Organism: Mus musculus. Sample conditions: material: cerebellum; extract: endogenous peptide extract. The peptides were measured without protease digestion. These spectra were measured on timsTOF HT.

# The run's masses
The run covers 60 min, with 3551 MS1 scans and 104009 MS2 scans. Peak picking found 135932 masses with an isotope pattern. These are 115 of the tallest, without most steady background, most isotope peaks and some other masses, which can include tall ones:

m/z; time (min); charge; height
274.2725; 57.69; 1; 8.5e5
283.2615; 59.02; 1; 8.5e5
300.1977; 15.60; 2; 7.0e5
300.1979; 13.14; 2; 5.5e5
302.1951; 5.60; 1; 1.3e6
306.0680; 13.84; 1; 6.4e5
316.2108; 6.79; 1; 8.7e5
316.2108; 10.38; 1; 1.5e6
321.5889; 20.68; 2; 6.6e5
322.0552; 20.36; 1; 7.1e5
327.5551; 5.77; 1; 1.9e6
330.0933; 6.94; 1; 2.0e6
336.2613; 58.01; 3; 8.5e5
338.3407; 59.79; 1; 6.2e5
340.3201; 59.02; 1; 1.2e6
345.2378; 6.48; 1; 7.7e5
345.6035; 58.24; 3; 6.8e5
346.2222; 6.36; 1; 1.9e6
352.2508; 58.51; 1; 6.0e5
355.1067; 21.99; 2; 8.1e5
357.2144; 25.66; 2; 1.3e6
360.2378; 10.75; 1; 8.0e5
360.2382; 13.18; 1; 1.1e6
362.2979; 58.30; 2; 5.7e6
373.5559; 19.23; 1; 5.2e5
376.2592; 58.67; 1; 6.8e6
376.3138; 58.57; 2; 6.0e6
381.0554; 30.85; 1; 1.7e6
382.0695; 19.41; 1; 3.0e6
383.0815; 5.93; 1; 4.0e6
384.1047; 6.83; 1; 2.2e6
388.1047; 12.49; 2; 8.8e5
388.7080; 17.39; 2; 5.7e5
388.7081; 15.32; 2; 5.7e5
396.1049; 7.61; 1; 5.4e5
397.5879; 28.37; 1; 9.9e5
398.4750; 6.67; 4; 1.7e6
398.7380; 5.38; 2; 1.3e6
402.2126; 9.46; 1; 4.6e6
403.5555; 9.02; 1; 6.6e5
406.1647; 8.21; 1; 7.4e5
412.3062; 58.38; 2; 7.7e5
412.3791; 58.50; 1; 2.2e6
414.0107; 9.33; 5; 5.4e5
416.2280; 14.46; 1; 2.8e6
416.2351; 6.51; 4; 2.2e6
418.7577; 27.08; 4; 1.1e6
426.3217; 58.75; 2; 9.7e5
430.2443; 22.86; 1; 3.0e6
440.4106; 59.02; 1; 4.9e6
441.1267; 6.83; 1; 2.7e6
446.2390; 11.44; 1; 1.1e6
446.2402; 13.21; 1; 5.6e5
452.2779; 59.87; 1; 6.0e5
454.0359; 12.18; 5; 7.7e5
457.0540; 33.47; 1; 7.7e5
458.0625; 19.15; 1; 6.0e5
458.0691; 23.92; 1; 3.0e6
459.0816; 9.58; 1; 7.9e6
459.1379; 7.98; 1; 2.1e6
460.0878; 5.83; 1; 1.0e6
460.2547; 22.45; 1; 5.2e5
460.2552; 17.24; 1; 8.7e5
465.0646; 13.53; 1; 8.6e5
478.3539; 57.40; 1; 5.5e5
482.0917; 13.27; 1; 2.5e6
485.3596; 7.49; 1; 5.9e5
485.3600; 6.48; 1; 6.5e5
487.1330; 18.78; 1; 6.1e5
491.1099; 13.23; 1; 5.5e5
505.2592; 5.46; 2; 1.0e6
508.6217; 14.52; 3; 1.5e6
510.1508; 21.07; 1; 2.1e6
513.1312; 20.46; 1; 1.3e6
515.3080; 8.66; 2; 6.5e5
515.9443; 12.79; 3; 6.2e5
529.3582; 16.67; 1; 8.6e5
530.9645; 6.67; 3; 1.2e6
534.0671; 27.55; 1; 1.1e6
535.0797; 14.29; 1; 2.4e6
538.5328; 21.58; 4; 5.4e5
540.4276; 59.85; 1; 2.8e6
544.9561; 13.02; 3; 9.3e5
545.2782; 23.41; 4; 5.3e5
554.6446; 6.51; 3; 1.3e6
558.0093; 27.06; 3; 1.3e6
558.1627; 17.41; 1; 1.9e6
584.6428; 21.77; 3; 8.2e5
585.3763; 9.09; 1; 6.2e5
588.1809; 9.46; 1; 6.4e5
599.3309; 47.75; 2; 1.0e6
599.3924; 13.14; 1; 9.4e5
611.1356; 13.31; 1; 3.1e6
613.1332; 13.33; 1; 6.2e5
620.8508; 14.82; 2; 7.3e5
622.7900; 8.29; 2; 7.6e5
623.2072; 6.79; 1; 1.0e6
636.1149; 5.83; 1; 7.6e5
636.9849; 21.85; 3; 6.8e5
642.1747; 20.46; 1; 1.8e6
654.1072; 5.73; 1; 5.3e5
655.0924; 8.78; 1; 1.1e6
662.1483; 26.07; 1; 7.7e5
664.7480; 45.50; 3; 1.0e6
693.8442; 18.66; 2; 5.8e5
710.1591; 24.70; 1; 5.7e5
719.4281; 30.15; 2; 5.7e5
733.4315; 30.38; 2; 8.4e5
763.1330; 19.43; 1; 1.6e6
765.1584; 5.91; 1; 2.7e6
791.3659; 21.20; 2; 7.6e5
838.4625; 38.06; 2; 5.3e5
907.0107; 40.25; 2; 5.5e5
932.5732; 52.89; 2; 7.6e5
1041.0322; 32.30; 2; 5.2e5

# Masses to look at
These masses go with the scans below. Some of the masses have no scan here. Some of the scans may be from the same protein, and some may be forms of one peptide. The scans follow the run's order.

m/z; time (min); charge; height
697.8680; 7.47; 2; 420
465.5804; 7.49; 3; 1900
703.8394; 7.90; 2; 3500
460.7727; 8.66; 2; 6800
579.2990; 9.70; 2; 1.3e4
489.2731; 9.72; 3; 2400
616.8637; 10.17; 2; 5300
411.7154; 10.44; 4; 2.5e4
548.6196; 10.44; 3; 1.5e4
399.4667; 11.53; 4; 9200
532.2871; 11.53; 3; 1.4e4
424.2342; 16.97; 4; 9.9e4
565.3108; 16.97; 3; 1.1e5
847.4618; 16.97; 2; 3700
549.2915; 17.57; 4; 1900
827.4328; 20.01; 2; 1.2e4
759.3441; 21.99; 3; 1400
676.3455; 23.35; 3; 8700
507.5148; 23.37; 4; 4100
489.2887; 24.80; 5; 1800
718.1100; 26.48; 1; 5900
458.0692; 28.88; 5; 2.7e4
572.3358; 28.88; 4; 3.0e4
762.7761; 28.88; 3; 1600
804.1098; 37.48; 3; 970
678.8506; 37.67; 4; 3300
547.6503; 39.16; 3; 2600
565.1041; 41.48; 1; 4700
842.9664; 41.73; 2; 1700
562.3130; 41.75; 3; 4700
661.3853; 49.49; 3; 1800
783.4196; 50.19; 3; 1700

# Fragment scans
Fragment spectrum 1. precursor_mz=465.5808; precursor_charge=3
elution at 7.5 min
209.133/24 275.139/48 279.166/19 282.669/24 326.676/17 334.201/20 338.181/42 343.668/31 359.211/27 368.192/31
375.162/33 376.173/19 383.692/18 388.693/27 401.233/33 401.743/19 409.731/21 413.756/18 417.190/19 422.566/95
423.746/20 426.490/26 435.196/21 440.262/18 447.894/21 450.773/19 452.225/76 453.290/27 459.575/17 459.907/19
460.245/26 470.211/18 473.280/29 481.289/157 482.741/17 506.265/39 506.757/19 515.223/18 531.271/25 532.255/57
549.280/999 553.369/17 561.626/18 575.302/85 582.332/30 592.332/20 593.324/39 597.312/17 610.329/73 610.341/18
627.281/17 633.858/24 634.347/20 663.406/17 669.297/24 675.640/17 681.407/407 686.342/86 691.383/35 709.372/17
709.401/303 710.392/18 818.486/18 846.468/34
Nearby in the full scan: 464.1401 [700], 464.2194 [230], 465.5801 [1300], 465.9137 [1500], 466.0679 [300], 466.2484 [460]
Proposed sequence: EVRPQVHPNYR - confident
Identified fragments:
y2 +YR: 338.181
y3 +N: 452.225
y4 +P: 549.280
y4^2: 275.139
y5 +H: 686.342
y5^2: 343.668
y10^3: 422.566
b5: 610.329
b6 +V: 709.401
b7 +H: 846.468
y3-NH3: 435.196
y4-H2O: 531.271
y4-NH3: 532.255
y5-NH3: 669.297
y9-NH3^2: 575.302
b3-NH3: 368.192
b5-H2O: 592.332
b6-H2O: 691.383
a5: 582.332
a6: 681.407
parent-H2O^3: 459.575
parent-NH3^3: 459.907
int(VRPQ): 481.289
parent-NH3^3 M+1: 460.245

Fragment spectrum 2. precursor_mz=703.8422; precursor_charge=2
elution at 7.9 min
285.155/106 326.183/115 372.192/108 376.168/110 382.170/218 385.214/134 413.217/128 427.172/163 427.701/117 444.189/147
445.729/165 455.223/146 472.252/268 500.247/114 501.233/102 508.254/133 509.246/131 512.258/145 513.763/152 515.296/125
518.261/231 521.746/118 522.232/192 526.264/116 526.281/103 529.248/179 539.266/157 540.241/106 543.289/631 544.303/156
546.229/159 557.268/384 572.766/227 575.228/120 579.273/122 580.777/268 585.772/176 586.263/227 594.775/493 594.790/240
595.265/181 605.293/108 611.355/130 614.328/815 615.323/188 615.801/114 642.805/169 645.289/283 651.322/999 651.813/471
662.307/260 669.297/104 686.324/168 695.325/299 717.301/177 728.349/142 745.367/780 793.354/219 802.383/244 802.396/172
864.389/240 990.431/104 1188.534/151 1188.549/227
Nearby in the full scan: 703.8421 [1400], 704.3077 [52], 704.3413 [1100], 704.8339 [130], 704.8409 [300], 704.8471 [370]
Proposed sequence: SKQQAAMGSQGNLS - confident
Identified fragments:
y5: 518.261
y6 +S: 605.293
y7 +G: 662.307
y8 +M: 793.354
y9 +A: 864.389
b4: 472.252
b5 +A: 543.289
b6 +A: 614.328
b7 +M: 745.367
b8 +G: 802.383
b10^2 +SQ: 509.246
b12 +GN: 1188.549
b12^2: 594.775
b13^2 +L: 651.322
y4-H2O: 372.192
y5-H2O: 500.247
y5-NH3: 501.233
y7-NH3: 645.289
y13-NH3^2: 651.813
b3-H2O: 326.183
b4-NH3: 455.223
b5-NH3: 526.264
b7-NH3: 728.349
b11-NH3^2: 529.248
b12-H2O^2: 585.772
b12-NH3^2: 586.263
b13-NH3^2: 642.805
a5: 515.296
parent-NH3^2: 695.325
int(GNL): 285.155
int(QGNL): 413.217

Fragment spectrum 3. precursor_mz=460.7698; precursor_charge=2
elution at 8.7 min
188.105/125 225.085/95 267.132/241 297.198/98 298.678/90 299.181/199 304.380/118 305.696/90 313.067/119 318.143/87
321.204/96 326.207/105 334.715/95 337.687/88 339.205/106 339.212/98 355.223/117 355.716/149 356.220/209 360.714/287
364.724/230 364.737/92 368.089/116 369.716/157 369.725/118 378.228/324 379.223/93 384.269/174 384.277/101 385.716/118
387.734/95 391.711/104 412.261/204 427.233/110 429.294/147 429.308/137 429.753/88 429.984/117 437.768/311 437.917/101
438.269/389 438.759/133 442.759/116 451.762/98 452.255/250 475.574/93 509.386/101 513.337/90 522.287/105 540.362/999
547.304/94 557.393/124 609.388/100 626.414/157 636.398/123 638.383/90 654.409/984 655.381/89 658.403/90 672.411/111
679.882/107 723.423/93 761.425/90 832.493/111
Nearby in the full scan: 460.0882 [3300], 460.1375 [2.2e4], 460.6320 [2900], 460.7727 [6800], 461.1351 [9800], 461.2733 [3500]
Proposed sequence: AARIKNTF - leaning
Identified fragments:
y2 +TF: 267.132
b3 +AAR: 299.181
b4 +I: 412.261
b5 +K: 540.362
b6 +N: 654.409
b7^2 +T: 378.228
y6-NH3: 761.425
b6-H2O: 636.398
b7-NH3^2: 369.716
a4: 384.269
parent-H2O^2: 451.762
parent-NH3^2: 452.255

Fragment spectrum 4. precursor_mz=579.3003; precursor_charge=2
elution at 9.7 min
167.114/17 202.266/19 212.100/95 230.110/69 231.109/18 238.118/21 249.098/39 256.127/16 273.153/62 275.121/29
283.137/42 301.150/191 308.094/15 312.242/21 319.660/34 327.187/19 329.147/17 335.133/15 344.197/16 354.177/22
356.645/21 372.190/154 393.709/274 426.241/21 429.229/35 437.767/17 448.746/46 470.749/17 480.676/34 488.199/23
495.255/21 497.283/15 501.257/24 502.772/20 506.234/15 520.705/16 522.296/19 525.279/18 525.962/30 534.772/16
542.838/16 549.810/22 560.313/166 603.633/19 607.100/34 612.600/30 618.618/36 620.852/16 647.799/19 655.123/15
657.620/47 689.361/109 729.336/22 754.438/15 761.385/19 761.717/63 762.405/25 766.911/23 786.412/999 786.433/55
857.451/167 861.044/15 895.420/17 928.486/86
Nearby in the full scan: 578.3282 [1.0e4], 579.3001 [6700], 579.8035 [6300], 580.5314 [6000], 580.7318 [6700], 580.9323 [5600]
Proposed sequence: ASAAAPEARSGLG - fairly confident
Identified fragments:
y6: 560.313
y7 +E: 689.361
y8 +P: 786.412
y8^2: 393.709
y9 +A: 857.451
y9^2: 429.229
y10 +A: 928.486
b3 +ASA: 230.110
b4 +A: 301.150
b5 +A: 372.190
y12-H2O^2: 534.772
b3-H2O: 212.100
b4-H2O: 283.137
b5-H2O: 354.177
b10-NH3: 895.420

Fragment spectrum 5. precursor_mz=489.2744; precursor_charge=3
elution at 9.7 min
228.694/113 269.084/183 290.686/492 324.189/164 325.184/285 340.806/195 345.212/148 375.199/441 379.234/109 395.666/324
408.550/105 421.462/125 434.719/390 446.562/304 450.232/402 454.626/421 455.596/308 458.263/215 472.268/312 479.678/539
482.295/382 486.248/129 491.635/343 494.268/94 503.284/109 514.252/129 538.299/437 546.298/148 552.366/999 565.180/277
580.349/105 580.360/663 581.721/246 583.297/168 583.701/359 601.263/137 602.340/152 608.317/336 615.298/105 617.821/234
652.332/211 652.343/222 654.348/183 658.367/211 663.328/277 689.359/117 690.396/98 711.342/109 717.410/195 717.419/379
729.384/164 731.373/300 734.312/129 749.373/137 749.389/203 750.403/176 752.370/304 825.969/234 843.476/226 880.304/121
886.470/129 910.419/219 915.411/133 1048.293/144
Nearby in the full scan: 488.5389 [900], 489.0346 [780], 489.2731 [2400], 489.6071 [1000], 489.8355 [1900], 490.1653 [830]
Proposed sequence: VRPQVHPNYRVT - fairly confident
Identified fragments:
y4: 538.299
y5 +N: 652.343
y6 +P: 749.389
y6^2: 375.199
y7 +H: 886.470
b5: 580.360
b5^2: 290.686
b6 +H: 717.419
b9^2 +PNY: 546.298
y6-H2O: 731.373
y7-H2O^2: 434.719
a5: 552.366

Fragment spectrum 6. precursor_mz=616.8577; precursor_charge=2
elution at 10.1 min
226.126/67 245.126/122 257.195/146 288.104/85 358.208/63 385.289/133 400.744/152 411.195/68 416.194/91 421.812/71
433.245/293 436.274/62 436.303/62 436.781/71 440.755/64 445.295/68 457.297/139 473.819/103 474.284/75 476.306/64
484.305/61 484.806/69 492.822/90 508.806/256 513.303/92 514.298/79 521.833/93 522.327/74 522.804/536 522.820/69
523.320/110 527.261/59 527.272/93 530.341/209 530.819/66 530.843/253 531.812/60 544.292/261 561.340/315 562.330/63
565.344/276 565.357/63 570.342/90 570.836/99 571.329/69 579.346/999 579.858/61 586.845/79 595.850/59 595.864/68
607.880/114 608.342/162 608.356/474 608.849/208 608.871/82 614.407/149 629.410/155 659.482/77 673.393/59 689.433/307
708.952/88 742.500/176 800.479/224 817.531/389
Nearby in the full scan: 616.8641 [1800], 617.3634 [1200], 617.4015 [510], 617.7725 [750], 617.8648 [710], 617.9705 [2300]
Proposed sequence: [+42.0106]-MNKKKKPFLG - fairly confident
Identified fragments:
y4: 433.245
y5 +K: 561.340
y6 +K: 689.433
y7 +K: 817.531
y9^2 +NK: 530.341
b2 +[+42.0106]-MN: 288.104
b3 +K: 416.194
b4 +K: 544.292
b6 +KK: 800.479
b6^2: 400.744
b8^2 +PF: 522.804
b9^2 +L: 579.346
b4-NH3: 527.261
b7-NH3^2: 440.755
b8-NH3^2: 514.298
b9-H2O^2: 570.342
b9-NH3^2: 570.836
parent-NH3^2: 608.356
int(KK): 257.195
int(KKK): 385.289
y9^2 M+1: 530.843

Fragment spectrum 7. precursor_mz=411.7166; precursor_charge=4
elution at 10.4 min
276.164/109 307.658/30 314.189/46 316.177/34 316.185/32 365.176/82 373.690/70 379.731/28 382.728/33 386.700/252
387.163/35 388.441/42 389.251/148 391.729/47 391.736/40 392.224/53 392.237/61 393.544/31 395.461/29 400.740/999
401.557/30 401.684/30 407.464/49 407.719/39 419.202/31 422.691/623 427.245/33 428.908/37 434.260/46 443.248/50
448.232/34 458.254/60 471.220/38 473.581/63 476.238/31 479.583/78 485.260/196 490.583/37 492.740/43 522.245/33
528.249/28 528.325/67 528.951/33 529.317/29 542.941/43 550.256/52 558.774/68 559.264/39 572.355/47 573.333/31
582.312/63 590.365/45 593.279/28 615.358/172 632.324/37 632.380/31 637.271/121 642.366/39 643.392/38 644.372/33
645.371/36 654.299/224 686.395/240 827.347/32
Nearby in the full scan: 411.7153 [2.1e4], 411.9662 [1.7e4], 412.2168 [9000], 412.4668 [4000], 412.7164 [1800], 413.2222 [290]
Proposed sequence: [+42.0106]-MQRRDDPASRLTR - confident
Identified fragments:
y2 +TR: 276.164
y3 +L: 389.251
y5 +SR: 632.380
y7^2 +PA: 400.740
y8^2 +D: 458.254
b4^2: 307.658
b5^2 +D: 365.176
b6^2 +D: 422.691
b7^2 +P: 471.220
b9^2 +AS: 550.256
b10^3 +R: 419.202
b12^3 +LT: 490.583
y4-NH3: 528.325
y5-NH3: 615.358
y6-NH3: 686.395
y7-H2O^2: 391.736
y7-NH3^2: 392.224
b6-NH3: 827.347
parent-NH3^4: 407.464
int(RDD): 387.163
parent-NH3^4 M+1: 407.719

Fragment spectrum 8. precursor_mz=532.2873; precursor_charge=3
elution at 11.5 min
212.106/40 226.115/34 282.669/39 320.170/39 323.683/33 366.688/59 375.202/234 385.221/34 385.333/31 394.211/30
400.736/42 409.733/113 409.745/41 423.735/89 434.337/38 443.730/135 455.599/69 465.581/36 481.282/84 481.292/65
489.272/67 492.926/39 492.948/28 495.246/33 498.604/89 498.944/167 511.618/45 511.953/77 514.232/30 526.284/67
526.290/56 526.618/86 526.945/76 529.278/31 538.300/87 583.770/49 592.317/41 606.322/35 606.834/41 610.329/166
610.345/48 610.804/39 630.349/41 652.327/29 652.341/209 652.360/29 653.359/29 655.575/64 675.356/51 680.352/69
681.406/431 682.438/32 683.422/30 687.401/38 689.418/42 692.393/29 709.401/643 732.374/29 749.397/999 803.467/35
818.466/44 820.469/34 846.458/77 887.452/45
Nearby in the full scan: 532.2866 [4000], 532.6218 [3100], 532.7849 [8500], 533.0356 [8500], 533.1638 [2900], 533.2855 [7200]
Relative to scan 5, this peptide measures about 129.04 Da heavier. Recurring here: scan 5's y4, y5, y6 and y6^2. Moved by the same mass, divided by the ion's charge: that scan's b5 to 709.401 (b6 here), b6 to 846.458 (b7 here), b9^2 to 610.804 (b10^2 here).
Proposed sequence: EVRPQVHPNYRVT - confident
Identified fragments:
y4: 538.300
y5 +N: 652.341
y6 +P: 749.397
y6^2: 375.202
y7^2 +H: 443.730
y12^3: 489.272
b3 +EVR: 385.221
b5 +PQ: 610.329
b6 +V: 709.401
b7 +H: 846.458
b7^2: 423.735
b9^2 +PN: 529.278
b10^2 +Y: 610.804
y6-NH3: 732.374
y6-NH3^2: 366.688
y11-NH3^2: 675.356
b5-H2O: 592.317
b11-NH3^2: 680.352
a6: 681.406
a7: 818.466
parent-H2O^3: 526.284
parent-NH3^3: 526.618
int(YR): 320.170
int(VRPQ): 481.292

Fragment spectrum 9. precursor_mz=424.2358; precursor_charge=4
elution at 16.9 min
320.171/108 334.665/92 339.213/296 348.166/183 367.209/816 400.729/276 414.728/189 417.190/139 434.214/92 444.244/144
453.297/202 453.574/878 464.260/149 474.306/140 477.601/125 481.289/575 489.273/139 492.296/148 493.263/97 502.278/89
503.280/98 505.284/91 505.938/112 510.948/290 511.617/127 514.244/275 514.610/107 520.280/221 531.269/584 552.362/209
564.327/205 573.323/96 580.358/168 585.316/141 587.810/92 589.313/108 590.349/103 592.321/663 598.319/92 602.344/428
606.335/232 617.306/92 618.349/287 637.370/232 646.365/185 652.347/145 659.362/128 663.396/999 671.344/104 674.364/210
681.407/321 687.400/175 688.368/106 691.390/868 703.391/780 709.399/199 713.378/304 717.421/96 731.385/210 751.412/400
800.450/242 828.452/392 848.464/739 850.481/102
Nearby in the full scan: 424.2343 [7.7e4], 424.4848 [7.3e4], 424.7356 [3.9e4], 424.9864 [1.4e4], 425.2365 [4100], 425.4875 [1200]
Compared with scan 8, this peptide measures about 99.07 Da heavier. Recurring here: scan 8's b6. Moved by the same mass, divided by the ion's charge: that scan's y4 to 637.370 (y5 here), y5 to 751.412 (y6 here), y6 to 848.464 (y7 here), y7^2 to 493.263 (y8^2 here).
Proposed sequence: EVRPQVHPNYRVTV - fairly confident
Identified fragments:
y4: 474.306
y5 +Y: 637.370
y6 +N: 751.412
y7 +P: 848.464
y8^2 +H: 493.263
y12^3: 489.273
b6: 709.399
y10-NH3^2: 598.319
b3-H2O: 367.209
b4-H2O: 464.260
b5-H2O: 592.321
b6-H2O: 691.390
b7-H2O: 828.452
b7-H2O^2: 414.728
b9-H2O^2: 520.280
a6: 681.407
int(NYR): 434.214
int(VRPQ): 481.289
int(PNYR): 531.269
int(PNYRVT): 731.385

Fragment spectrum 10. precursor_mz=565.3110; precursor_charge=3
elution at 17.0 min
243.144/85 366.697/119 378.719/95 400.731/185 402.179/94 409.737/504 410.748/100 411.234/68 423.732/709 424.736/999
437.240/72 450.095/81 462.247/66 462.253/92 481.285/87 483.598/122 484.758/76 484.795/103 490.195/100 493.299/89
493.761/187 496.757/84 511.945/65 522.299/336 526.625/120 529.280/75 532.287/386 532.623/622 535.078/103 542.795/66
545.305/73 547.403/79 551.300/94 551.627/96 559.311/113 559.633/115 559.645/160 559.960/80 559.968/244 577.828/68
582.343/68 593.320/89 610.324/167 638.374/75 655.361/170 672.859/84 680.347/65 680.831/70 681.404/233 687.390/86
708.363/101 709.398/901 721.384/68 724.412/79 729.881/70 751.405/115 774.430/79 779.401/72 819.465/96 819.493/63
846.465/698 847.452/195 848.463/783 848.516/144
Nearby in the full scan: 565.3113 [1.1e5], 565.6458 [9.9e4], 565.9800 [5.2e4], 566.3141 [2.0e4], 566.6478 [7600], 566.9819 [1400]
The same neutral mass as scan 9, at another charge and at about the same time. Shared peaks include scan 9's b6, y6 and y7.
Proposed sequence: EVRPQVHPNYRVTV - fairly confident
Identified fragments:
y6: 751.405
y7 +P: 848.463
y7^2: 424.736
y9^2 +VH: 542.795
y11^2 +PQ: 655.361
y11^3: 437.240
b5: 610.324
b6 +V: 709.398
b7 +H: 846.465
b7^2: 423.732
b9^2 +PN: 529.280
y8-NH3^2: 484.758
y12-H2O^2: 724.412
y13-NH3^2: 774.430
b11-NH3^2: 680.347
b12-NH3^2: 729.881
a6: 681.404
parent-H2O^3: 559.311
parent-NH3^3: 559.633
int(PQVH): 462.247
int(VRPQ): 481.285
parent-H2O^3 M+1: 559.645

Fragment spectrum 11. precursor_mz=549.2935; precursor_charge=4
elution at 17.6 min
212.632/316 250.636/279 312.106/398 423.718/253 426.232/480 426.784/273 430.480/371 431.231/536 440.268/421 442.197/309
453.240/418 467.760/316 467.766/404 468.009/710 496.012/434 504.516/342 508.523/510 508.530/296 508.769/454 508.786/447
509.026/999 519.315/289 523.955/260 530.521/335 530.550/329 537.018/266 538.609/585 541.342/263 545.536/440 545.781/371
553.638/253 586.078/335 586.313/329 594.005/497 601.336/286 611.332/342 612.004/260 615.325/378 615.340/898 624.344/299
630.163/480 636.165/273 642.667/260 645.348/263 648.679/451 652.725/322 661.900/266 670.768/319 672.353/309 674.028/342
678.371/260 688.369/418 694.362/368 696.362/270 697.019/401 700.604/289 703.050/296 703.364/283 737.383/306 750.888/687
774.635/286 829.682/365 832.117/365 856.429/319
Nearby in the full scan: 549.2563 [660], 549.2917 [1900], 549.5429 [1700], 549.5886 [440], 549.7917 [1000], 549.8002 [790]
Proposed sequence: AYRFRPNPLNNPRRPYY - fairly confident
Identified fragments:
y3 +PYY: 442.197
y6^2 +PRR: 426.232
y10^2: 645.348
y12^2 +PN: 750.888
b7^2: 453.240
b10^2 +PLN: 615.325
b11^2 +N: 672.353
y5-NH3: 737.383

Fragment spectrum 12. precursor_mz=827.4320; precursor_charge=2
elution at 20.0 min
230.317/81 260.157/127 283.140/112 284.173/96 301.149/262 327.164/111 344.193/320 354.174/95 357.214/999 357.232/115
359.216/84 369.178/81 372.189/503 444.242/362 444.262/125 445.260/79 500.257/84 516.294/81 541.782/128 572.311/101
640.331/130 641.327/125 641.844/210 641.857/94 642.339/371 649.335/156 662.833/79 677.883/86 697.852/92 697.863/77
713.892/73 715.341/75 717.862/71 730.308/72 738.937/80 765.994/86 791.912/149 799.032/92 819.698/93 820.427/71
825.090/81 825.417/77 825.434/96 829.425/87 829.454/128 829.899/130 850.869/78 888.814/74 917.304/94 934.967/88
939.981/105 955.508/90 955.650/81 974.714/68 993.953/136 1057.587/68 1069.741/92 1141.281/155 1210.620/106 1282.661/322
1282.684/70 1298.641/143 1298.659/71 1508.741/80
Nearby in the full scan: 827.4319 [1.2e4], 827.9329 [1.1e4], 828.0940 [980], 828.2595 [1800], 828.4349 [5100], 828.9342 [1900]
Against scan 4, this peptide measures about 496.26 Da heavier. Shared peaks include that scan's b4 and b5. Moved by the same mass, divided by the ion's charge: that scan's y8 to 1282.684 (y13 here), y8^2 to 641.844 (y13^2 here).
Proposed sequence: ASAAAPEARSGLGASPLQ - fairly confident
Identified fragments:
y2 +LQ: 260.157
y3 +P: 357.214
y4 +S: 444.242
y6 +GA: 572.311
y9 +SGL: 829.454
y13: 1282.684
y13^2: 641.844
y17^2: 791.912
b4: 301.149
b5 +A: 372.189
b9: 825.417
b12^2 +SGL: 541.782
b14 +GA: 1210.620
b15^2 +S: 649.335
b16^2 +P: 697.852
b4-H2O: 283.140
b5-H2O: 354.174
b15-H2O^2: 640.331
a5: 344.193
int(AAPE): 369.178

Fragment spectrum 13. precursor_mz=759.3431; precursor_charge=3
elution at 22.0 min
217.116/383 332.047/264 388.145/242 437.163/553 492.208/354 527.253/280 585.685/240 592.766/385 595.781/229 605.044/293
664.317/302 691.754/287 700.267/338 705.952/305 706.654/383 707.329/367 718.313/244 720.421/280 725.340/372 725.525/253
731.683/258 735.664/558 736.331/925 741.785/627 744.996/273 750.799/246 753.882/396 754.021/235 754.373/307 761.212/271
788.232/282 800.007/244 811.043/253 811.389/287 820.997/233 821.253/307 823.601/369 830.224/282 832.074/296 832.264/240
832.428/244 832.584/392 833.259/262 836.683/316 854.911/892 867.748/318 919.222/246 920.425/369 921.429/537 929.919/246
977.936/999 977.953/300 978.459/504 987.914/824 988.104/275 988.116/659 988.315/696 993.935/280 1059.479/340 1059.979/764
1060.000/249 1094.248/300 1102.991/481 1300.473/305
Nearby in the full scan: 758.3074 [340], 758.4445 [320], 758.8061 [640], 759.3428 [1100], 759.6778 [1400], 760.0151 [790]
Proposed sequence: ASYDMSDSGKLESLQHHEEL - fairly confident
Identified fragments:
y4: 527.253
y5 +H: 664.317
y13^2: 753.882
y14^2 +D: 811.389
y15^2 +S: 854.911
y16^2 +M: 920.425
y17^2 +D: 977.936
y18^2 +Y: 1059.479
y18^3: 706.654
y19^2 +S: 1102.991
y19^3: 735.664
b4: 437.163
y18^2 M+1: 1059.979

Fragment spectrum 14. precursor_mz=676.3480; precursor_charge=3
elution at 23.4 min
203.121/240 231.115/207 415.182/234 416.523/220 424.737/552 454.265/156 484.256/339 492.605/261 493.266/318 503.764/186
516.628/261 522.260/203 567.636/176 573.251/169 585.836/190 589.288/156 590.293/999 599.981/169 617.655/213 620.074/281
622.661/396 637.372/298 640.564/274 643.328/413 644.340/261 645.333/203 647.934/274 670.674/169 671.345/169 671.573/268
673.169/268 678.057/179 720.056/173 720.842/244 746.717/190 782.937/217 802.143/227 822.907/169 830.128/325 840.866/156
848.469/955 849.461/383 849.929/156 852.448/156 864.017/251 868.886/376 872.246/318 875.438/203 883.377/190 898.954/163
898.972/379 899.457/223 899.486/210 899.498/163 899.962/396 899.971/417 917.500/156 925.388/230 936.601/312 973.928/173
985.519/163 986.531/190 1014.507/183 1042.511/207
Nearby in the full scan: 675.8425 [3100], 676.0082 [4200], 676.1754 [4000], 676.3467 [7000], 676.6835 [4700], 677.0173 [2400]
Compared with scan 9, this peptide measures about 333.11 Da heavier. The peaks in common include scan 9's y5, y7 and y8^2. Moved by the same mass: scan 9's b6 to 1042.511 (b9 here).
Proposed sequence: MVCEVRPQVHPNYRVTV - fairly confident
Identified fragments:
y5: 637.372
y7 +PN: 848.469
y7^2: 424.737
y8 +H: 985.519
y8^2: 493.266
y13^2: 782.937
y15^2 +CE: 898.972
b2 +MV: 231.115
b9: 1042.511
b10^2 +H: 590.293
y8-H2O^2: 484.256
a2: 203.121
parent-NH3^3: 670.674

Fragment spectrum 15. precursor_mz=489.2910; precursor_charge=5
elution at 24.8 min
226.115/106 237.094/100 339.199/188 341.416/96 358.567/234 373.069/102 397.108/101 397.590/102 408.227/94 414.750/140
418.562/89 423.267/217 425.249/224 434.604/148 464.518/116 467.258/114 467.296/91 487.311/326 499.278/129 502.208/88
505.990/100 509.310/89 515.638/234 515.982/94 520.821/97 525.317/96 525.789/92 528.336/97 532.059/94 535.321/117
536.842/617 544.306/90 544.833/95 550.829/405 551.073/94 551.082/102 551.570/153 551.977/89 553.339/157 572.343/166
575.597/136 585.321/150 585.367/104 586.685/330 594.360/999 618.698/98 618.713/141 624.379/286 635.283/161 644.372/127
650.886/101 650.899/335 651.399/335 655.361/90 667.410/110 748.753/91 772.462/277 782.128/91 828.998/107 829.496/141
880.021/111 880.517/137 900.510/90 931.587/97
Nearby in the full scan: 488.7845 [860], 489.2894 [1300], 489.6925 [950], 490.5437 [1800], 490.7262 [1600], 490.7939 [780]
Proposed sequence: [+42.0106]-SLSNKLTLDKLDVKGKRVVMR - fairly confident
Identified fragments:
y7^2: 423.267
y8^2 +K: 487.311
y9^2 +V: 536.842
y10^2 +D: 594.360
y11^2 +L: 650.899
y13^2 +DK: 772.462
y14^2 +L: 828.998
y15^3 +T: 586.685
y16^3 +L: 624.379
y7-NH3^2: 414.750
y9-NH3^2: 528.336
y11^2 M+1: 651.399
y14^2 M+1: 829.496

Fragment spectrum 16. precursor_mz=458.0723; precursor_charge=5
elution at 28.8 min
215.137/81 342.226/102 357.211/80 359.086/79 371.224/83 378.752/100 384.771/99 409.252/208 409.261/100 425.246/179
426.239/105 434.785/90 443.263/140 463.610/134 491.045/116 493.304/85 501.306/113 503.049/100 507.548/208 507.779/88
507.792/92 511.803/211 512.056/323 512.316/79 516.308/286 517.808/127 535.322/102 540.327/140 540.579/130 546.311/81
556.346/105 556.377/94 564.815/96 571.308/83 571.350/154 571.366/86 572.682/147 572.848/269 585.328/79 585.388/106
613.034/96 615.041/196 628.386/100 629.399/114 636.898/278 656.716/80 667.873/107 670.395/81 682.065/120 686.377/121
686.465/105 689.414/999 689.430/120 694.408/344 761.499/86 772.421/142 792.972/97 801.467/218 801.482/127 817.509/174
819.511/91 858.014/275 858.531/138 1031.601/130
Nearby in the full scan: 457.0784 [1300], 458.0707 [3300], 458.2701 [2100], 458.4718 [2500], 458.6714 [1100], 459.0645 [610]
Relative to scan 15, this peptide measures about 156.09 Da lighter. Shifted by that mass, divided by the ion's charge: scan 15's y8^2 to 409.261 (y7^2 here), y10^2 to 516.308 (y9^2 here), y11^2 to 572.848 (y10^2 here), y13^2 to 694.408 (y12^2 here).
Proposed sequence: [+42.0106]-SLSNKLTLDKLDVKGKRVVM - confident
Identified fragments:
y6: 689.414
y7 +K: 817.509
y7^2: 409.261
y9 +DV: 1031.601
y9^2: 516.308
y10^2 +L: 572.848
y11^2 +K: 636.898
y12^2 +D: 694.408
y14^2 +TL: 801.467
y15^2 +L: 858.014
y16^3 +K: 615.041
y18^3 +SN: 682.065
b9^2: 507.779
y9-NH3^2: 507.792
y11-NH3^2: 628.386
y14-NH3^2: 792.972
a2: 215.137
int(GKR): 342.226
int(LDK): 357.211
int(LSNK): 443.263

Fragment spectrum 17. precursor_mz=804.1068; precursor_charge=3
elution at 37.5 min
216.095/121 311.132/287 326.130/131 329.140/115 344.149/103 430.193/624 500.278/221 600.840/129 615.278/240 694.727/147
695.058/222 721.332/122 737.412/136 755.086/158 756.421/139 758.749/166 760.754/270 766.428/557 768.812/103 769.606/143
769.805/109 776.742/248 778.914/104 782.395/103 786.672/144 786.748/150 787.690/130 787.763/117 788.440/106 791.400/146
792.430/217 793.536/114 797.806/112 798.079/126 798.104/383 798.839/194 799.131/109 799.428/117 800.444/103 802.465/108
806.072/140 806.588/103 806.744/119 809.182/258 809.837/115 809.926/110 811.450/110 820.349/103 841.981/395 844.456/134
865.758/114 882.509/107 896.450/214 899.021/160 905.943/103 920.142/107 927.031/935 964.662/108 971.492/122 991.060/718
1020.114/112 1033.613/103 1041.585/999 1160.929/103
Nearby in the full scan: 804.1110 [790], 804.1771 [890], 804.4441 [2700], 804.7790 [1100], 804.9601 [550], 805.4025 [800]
Proposed sequence: [+42.0106]-ASQTQGIQQLLQAEKRAAEKVA - fairly confident
Identified fragments:
y11^2: 600.840
y15^2: 841.981
y17^2 +GI: 927.031
y18^2 +Q: 991.060
y19^2 +T: 1041.585
y19^3: 694.727
y20^3 +Q: 737.412
y21^3 +S: 766.428
b3 +[+42.0106]-ASQ: 329.140
b4 +T: 430.193
b6 +QG: 615.278
y5-NH3: 500.278
b3-H2O: 311.132
parent-H2O^3: 798.104
y19^3 M+1: 695.058

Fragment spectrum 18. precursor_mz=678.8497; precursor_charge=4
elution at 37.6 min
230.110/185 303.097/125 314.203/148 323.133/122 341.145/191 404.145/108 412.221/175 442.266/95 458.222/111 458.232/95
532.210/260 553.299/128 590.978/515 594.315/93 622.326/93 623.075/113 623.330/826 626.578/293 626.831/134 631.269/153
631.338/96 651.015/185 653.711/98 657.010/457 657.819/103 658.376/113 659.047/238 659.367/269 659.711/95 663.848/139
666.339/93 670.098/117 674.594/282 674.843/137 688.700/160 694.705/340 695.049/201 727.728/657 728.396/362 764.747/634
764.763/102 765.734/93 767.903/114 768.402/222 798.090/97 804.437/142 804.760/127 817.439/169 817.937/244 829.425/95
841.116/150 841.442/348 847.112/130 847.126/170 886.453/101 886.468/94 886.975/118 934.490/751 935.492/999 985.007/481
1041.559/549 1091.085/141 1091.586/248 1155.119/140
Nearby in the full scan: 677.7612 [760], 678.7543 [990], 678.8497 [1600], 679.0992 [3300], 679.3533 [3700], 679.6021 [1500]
Proposed sequence: [+42.0106]-METQVLTPHVYWAQRHRELYL - confident
Identified fragments:
y11^2: 767.903
y12^2 +V: 817.439
y13^3 +H: 590.978
y14^2 +P: 934.490
y14^3: 623.330
y15^2 +T: 985.007
y15^3: 657.010
y16^2 +L: 1041.559
y16^3: 694.705
y17^2 +V: 1091.085
y17^3: 727.728
y18^2 +Q: 1155.119
y20^3 +ET: 847.112
b2 +[+42.0106]-ME: 303.097
b3 +T: 404.145
b4 +Q: 532.210
b5 +V: 631.269
parent-NH3^4: 674.594
int(TQVL): 442.266
int(ETQV): 458.222
parent-NH3^4 M+1: 674.843
y12^2 M+1: 817.937
y17^2 M+1: 1091.586

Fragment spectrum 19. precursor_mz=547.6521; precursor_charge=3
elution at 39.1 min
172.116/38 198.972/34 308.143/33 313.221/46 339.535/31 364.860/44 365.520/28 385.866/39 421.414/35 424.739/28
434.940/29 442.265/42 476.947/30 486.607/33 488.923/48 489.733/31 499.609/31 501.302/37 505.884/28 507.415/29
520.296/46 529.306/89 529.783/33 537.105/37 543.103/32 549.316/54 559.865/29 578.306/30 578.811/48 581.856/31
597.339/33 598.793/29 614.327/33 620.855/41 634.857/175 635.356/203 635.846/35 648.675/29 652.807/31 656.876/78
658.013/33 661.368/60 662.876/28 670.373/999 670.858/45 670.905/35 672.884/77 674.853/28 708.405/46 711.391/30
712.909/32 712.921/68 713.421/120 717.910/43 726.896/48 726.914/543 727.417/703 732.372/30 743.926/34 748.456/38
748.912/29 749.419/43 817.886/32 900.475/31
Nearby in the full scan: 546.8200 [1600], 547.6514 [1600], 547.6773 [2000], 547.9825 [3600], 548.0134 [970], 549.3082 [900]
Proposed sequence: KALESPERPFLAILG - fairly confident
Identified fragments:
b3 +KAL: 313.221
b4 +E: 442.265
b5 +S: 529.306
b10^2: 578.306
b11^2 +L: 634.857
b12^2 +A: 670.373
b13^2 +I: 726.914
b12-H2O^2: 661.368
b13-H2O^2: 717.910
a5: 501.302
b11^2 M+1: 635.356
b13^2 M+1: 727.417

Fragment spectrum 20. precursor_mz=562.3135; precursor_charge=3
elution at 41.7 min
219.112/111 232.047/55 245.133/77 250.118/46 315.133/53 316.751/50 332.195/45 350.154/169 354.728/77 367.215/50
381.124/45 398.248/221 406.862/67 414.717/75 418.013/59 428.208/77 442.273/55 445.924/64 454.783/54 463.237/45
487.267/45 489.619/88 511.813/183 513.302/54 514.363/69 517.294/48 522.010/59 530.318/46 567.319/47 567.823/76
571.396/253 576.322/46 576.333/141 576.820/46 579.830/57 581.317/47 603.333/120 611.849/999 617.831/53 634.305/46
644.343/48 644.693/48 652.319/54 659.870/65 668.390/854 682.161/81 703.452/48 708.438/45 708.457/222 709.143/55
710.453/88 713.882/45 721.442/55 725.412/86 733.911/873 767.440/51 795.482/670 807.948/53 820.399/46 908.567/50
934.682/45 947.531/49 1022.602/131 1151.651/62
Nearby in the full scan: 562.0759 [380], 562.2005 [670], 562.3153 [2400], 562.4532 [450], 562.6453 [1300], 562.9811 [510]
Proposed sequence: AFMLAENISHGLLLR - confident
Identified fragments:
y4: 514.363
y5 +G: 571.396
y6 +H: 708.457
y6^2: 354.728
y7 +S: 795.482
y7^2: 398.248
y8 +I: 908.567
y8^2: 454.783
y9 +N: 1022.602
y9^2: 511.813
y10 +E: 1151.651
y10^2: 576.333
y11^2 +A: 611.849
y12^2 +L: 668.390
y13^2 +M: 733.911
b2 +AF: 219.112
b3 +M: 350.154
b4 +L: 463.237
y10-H2O^2: 567.319
y10-NH3^2: 567.823
y11-NH3^2: 603.333
y12-NH3^2: 659.870
b12-NH3^2: 634.305
int(ML): 245.133

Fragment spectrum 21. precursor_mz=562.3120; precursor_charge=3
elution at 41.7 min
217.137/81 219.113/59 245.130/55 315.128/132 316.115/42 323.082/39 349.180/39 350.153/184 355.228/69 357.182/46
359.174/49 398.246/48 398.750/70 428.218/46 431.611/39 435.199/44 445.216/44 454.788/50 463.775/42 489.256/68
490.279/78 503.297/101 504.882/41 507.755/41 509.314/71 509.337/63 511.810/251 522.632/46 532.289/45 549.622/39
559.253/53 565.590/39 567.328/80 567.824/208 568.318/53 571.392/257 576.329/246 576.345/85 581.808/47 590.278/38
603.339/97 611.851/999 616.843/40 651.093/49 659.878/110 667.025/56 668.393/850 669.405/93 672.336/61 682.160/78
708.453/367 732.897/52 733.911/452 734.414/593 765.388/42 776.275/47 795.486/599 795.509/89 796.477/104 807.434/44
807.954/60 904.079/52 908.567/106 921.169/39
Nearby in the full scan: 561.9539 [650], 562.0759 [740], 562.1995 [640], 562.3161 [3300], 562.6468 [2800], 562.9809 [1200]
Same precursor as scan 20 and at about the same time. The peaks in common include that scan's y7^2, y8, y8^2, y9^2, y10^2, y11^2, y12^2 and y13^2.
Proposed sequence: AFMLAENISHGLLLR - confident
Identified fragments:
y5: 571.392
y6 +H: 708.453
y7 +S: 795.486
y7^2: 398.246
y8 +I: 908.567
y8^2: 454.788
y9^2 +N: 511.810
y10^2 +E: 576.329
y11^2 +A: 611.851
y12^2 +L: 668.393
y13^2 +M: 733.911
b2 +AF: 219.113
b3 +M: 350.153
y9-NH3^2: 503.297
y10-H2O^2: 567.328
y10-NH3^2: 567.824
y11-NH3^2: 603.339
y12-NH3^2: 659.878
int(ML-CO): 217.137
int(ML): 245.130
int(AEN): 315.128
y13^2 M+1: 734.414

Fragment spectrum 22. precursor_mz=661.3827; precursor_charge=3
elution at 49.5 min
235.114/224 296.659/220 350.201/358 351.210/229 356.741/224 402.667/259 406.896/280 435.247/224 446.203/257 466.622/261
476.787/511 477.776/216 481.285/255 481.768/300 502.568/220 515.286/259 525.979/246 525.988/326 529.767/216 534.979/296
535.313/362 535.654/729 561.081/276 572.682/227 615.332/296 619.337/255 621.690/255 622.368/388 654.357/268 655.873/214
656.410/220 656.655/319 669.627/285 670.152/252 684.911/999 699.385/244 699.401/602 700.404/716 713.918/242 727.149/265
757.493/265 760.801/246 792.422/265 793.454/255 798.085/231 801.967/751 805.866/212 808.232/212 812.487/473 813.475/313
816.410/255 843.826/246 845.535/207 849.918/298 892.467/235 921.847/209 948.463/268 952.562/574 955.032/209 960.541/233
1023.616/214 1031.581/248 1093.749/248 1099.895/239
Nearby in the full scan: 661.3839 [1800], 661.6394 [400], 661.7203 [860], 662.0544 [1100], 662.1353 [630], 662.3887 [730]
Proposed sequence: RMALLNIFAPKLPHLFT - fairly confident
Identified fragments:
y8: 952.562
y8^2: 476.787
y9 +A: 1023.616
b6: 699.401
b6^2: 350.201
b7 +I: 812.487
b12^2: 684.911
b14^2 +PH: 801.967
b14-NH3^2: 793.454

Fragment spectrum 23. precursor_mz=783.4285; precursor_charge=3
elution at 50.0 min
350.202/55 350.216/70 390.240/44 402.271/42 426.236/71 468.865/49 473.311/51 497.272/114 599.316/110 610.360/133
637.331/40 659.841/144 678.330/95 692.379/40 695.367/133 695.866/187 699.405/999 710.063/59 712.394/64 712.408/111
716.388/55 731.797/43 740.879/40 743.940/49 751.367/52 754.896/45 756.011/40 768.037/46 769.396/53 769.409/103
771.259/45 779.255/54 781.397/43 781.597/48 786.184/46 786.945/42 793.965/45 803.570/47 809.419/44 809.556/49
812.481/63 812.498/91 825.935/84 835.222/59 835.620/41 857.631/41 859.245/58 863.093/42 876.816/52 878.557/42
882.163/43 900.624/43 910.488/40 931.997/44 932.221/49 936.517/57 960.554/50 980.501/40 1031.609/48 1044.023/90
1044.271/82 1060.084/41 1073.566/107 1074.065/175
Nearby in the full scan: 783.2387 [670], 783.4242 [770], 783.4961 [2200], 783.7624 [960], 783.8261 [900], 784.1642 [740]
Proposed sequence: TQQQLIKYWEAFLPEAKAIA - confident
Identified fragments:
y4: 402.271
y5 +A: 473.311
y7 +PE: 699.405
y7^2: 350.202
y8 +L: 812.481
y13^2: 754.896
y18^2: 1060.084
b5: 599.316
b6 +I: 712.394
b10^2: 659.841
b11^2 +A: 695.367
b18^2: 1073.566
int(PEAK): 426.236
int(PEAKA): 497.272
int(PEAKAI): 610.360
b11^2 M+1: 695.866
b18^2 M+1: 1074.065

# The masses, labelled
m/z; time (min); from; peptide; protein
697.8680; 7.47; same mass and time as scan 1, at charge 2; EVRPQVHPNYR; Atp6v1g2
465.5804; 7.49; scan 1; EVRPQVHPNYR; Atp6v1g2
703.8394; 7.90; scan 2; SKQQAAMGSQGNLS; Atp6v1g2
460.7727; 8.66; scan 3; AARIKNTF (uncertain); Prpf6, if the peptide is right
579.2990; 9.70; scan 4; ASAAAPEARSGLG; Ampd2
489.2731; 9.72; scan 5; VRPQVHPNYRVT; Atp6v1g2
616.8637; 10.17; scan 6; [+42.0106]-MNKKKKPFLG; Prpf6
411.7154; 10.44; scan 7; [+42.0106]-MQRRDDPASRLTR; Khdrbs1
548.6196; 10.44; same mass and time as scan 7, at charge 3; [+42.0106]-MQRRDDPASRLTR; Khdrbs1
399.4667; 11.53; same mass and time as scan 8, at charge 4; EVRPQVHPNYRVT; Atp6v1g2
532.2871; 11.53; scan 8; EVRPQVHPNYRVT; Atp6v1g2
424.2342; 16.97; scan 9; EVRPQVHPNYRVTV; Atp6v1g2
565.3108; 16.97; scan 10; EVRPQVHPNYRVTV; Atp6v1g2
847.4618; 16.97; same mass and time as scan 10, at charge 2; EVRPQVHPNYRVTV; Atp6v1g2
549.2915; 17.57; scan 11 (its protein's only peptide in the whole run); AYRFRPNPLNNPRRPYY; Sugp1 (rests on one peptide)
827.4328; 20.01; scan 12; ASAAAPEARSGLGASPLQ; Ampd2
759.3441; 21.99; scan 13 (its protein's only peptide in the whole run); ASYDMSDSGKLESLQHHEEL; Pfkp (rests on one peptide)
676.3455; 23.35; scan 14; MVCEVRPQVHPNYRVTV; Atp6v1g2
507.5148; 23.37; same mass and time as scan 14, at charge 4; MVCEVRPQVHPNYRVTV; Atp6v1g2
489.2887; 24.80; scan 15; [+42.0106]-SLSNKLTLDKLDVKGKRVVMR; Pgk1
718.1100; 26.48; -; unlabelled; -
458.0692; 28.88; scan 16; [+42.0106]-SLSNKLTLDKLDVKGKRVVM; Pgk1
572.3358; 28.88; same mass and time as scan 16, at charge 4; [+42.0106]-SLSNKLTLDKLDVKGKRVVM; Pgk1
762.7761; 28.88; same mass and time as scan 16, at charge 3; [+42.0106]-SLSNKLTLDKLDVKGKRVVM; Pgk1
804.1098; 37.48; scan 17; [+42.0106]-ASQTQGIQQLLQAEKRAAEKVA; Atp6v1g2
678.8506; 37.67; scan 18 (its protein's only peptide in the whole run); [+42.0106]-METQVLTPHVYWAQRHRELYL; Hacd3 (rests on one peptide)
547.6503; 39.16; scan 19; KALESPERPFLAILG; Pgk1
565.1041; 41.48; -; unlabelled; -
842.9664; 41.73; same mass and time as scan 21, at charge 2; AFMLAENISHGLLLR; Ampd2
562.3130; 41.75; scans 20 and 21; AFMLAENISHGLLLR; Ampd2
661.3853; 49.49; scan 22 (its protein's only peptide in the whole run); RMALLNIFAPKLPHLFT; Hectd4 (rests on one peptide)
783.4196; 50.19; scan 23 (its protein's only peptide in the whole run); TQQQLIKYWEAFLPEAKAIA; Snx2 (rests on one peptide)

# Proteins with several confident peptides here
- Scans 1, 2, 5, 8, 9, 10, 14 and 17: 7 peptides of V-type proton ATPase subunit G 2 (Atp6v1g2, Q9WTT4). These scans cover residues 2-23, 57-70 and 102-118 of its 118 residues.
- Scans 4, 12, 20 and 21: 3 peptides of AMP deaminase 2 (Ampd2, Q9DBT5). These scans cover residues 24-41 and 646-660 of its 824 residues.
- Scans 15, 16 and 19: 3 peptides of Phosphoglycerate kinase 1 (Pgk1, P09411). These scans cover residues 2-22 and 199-213 of its 417 residues.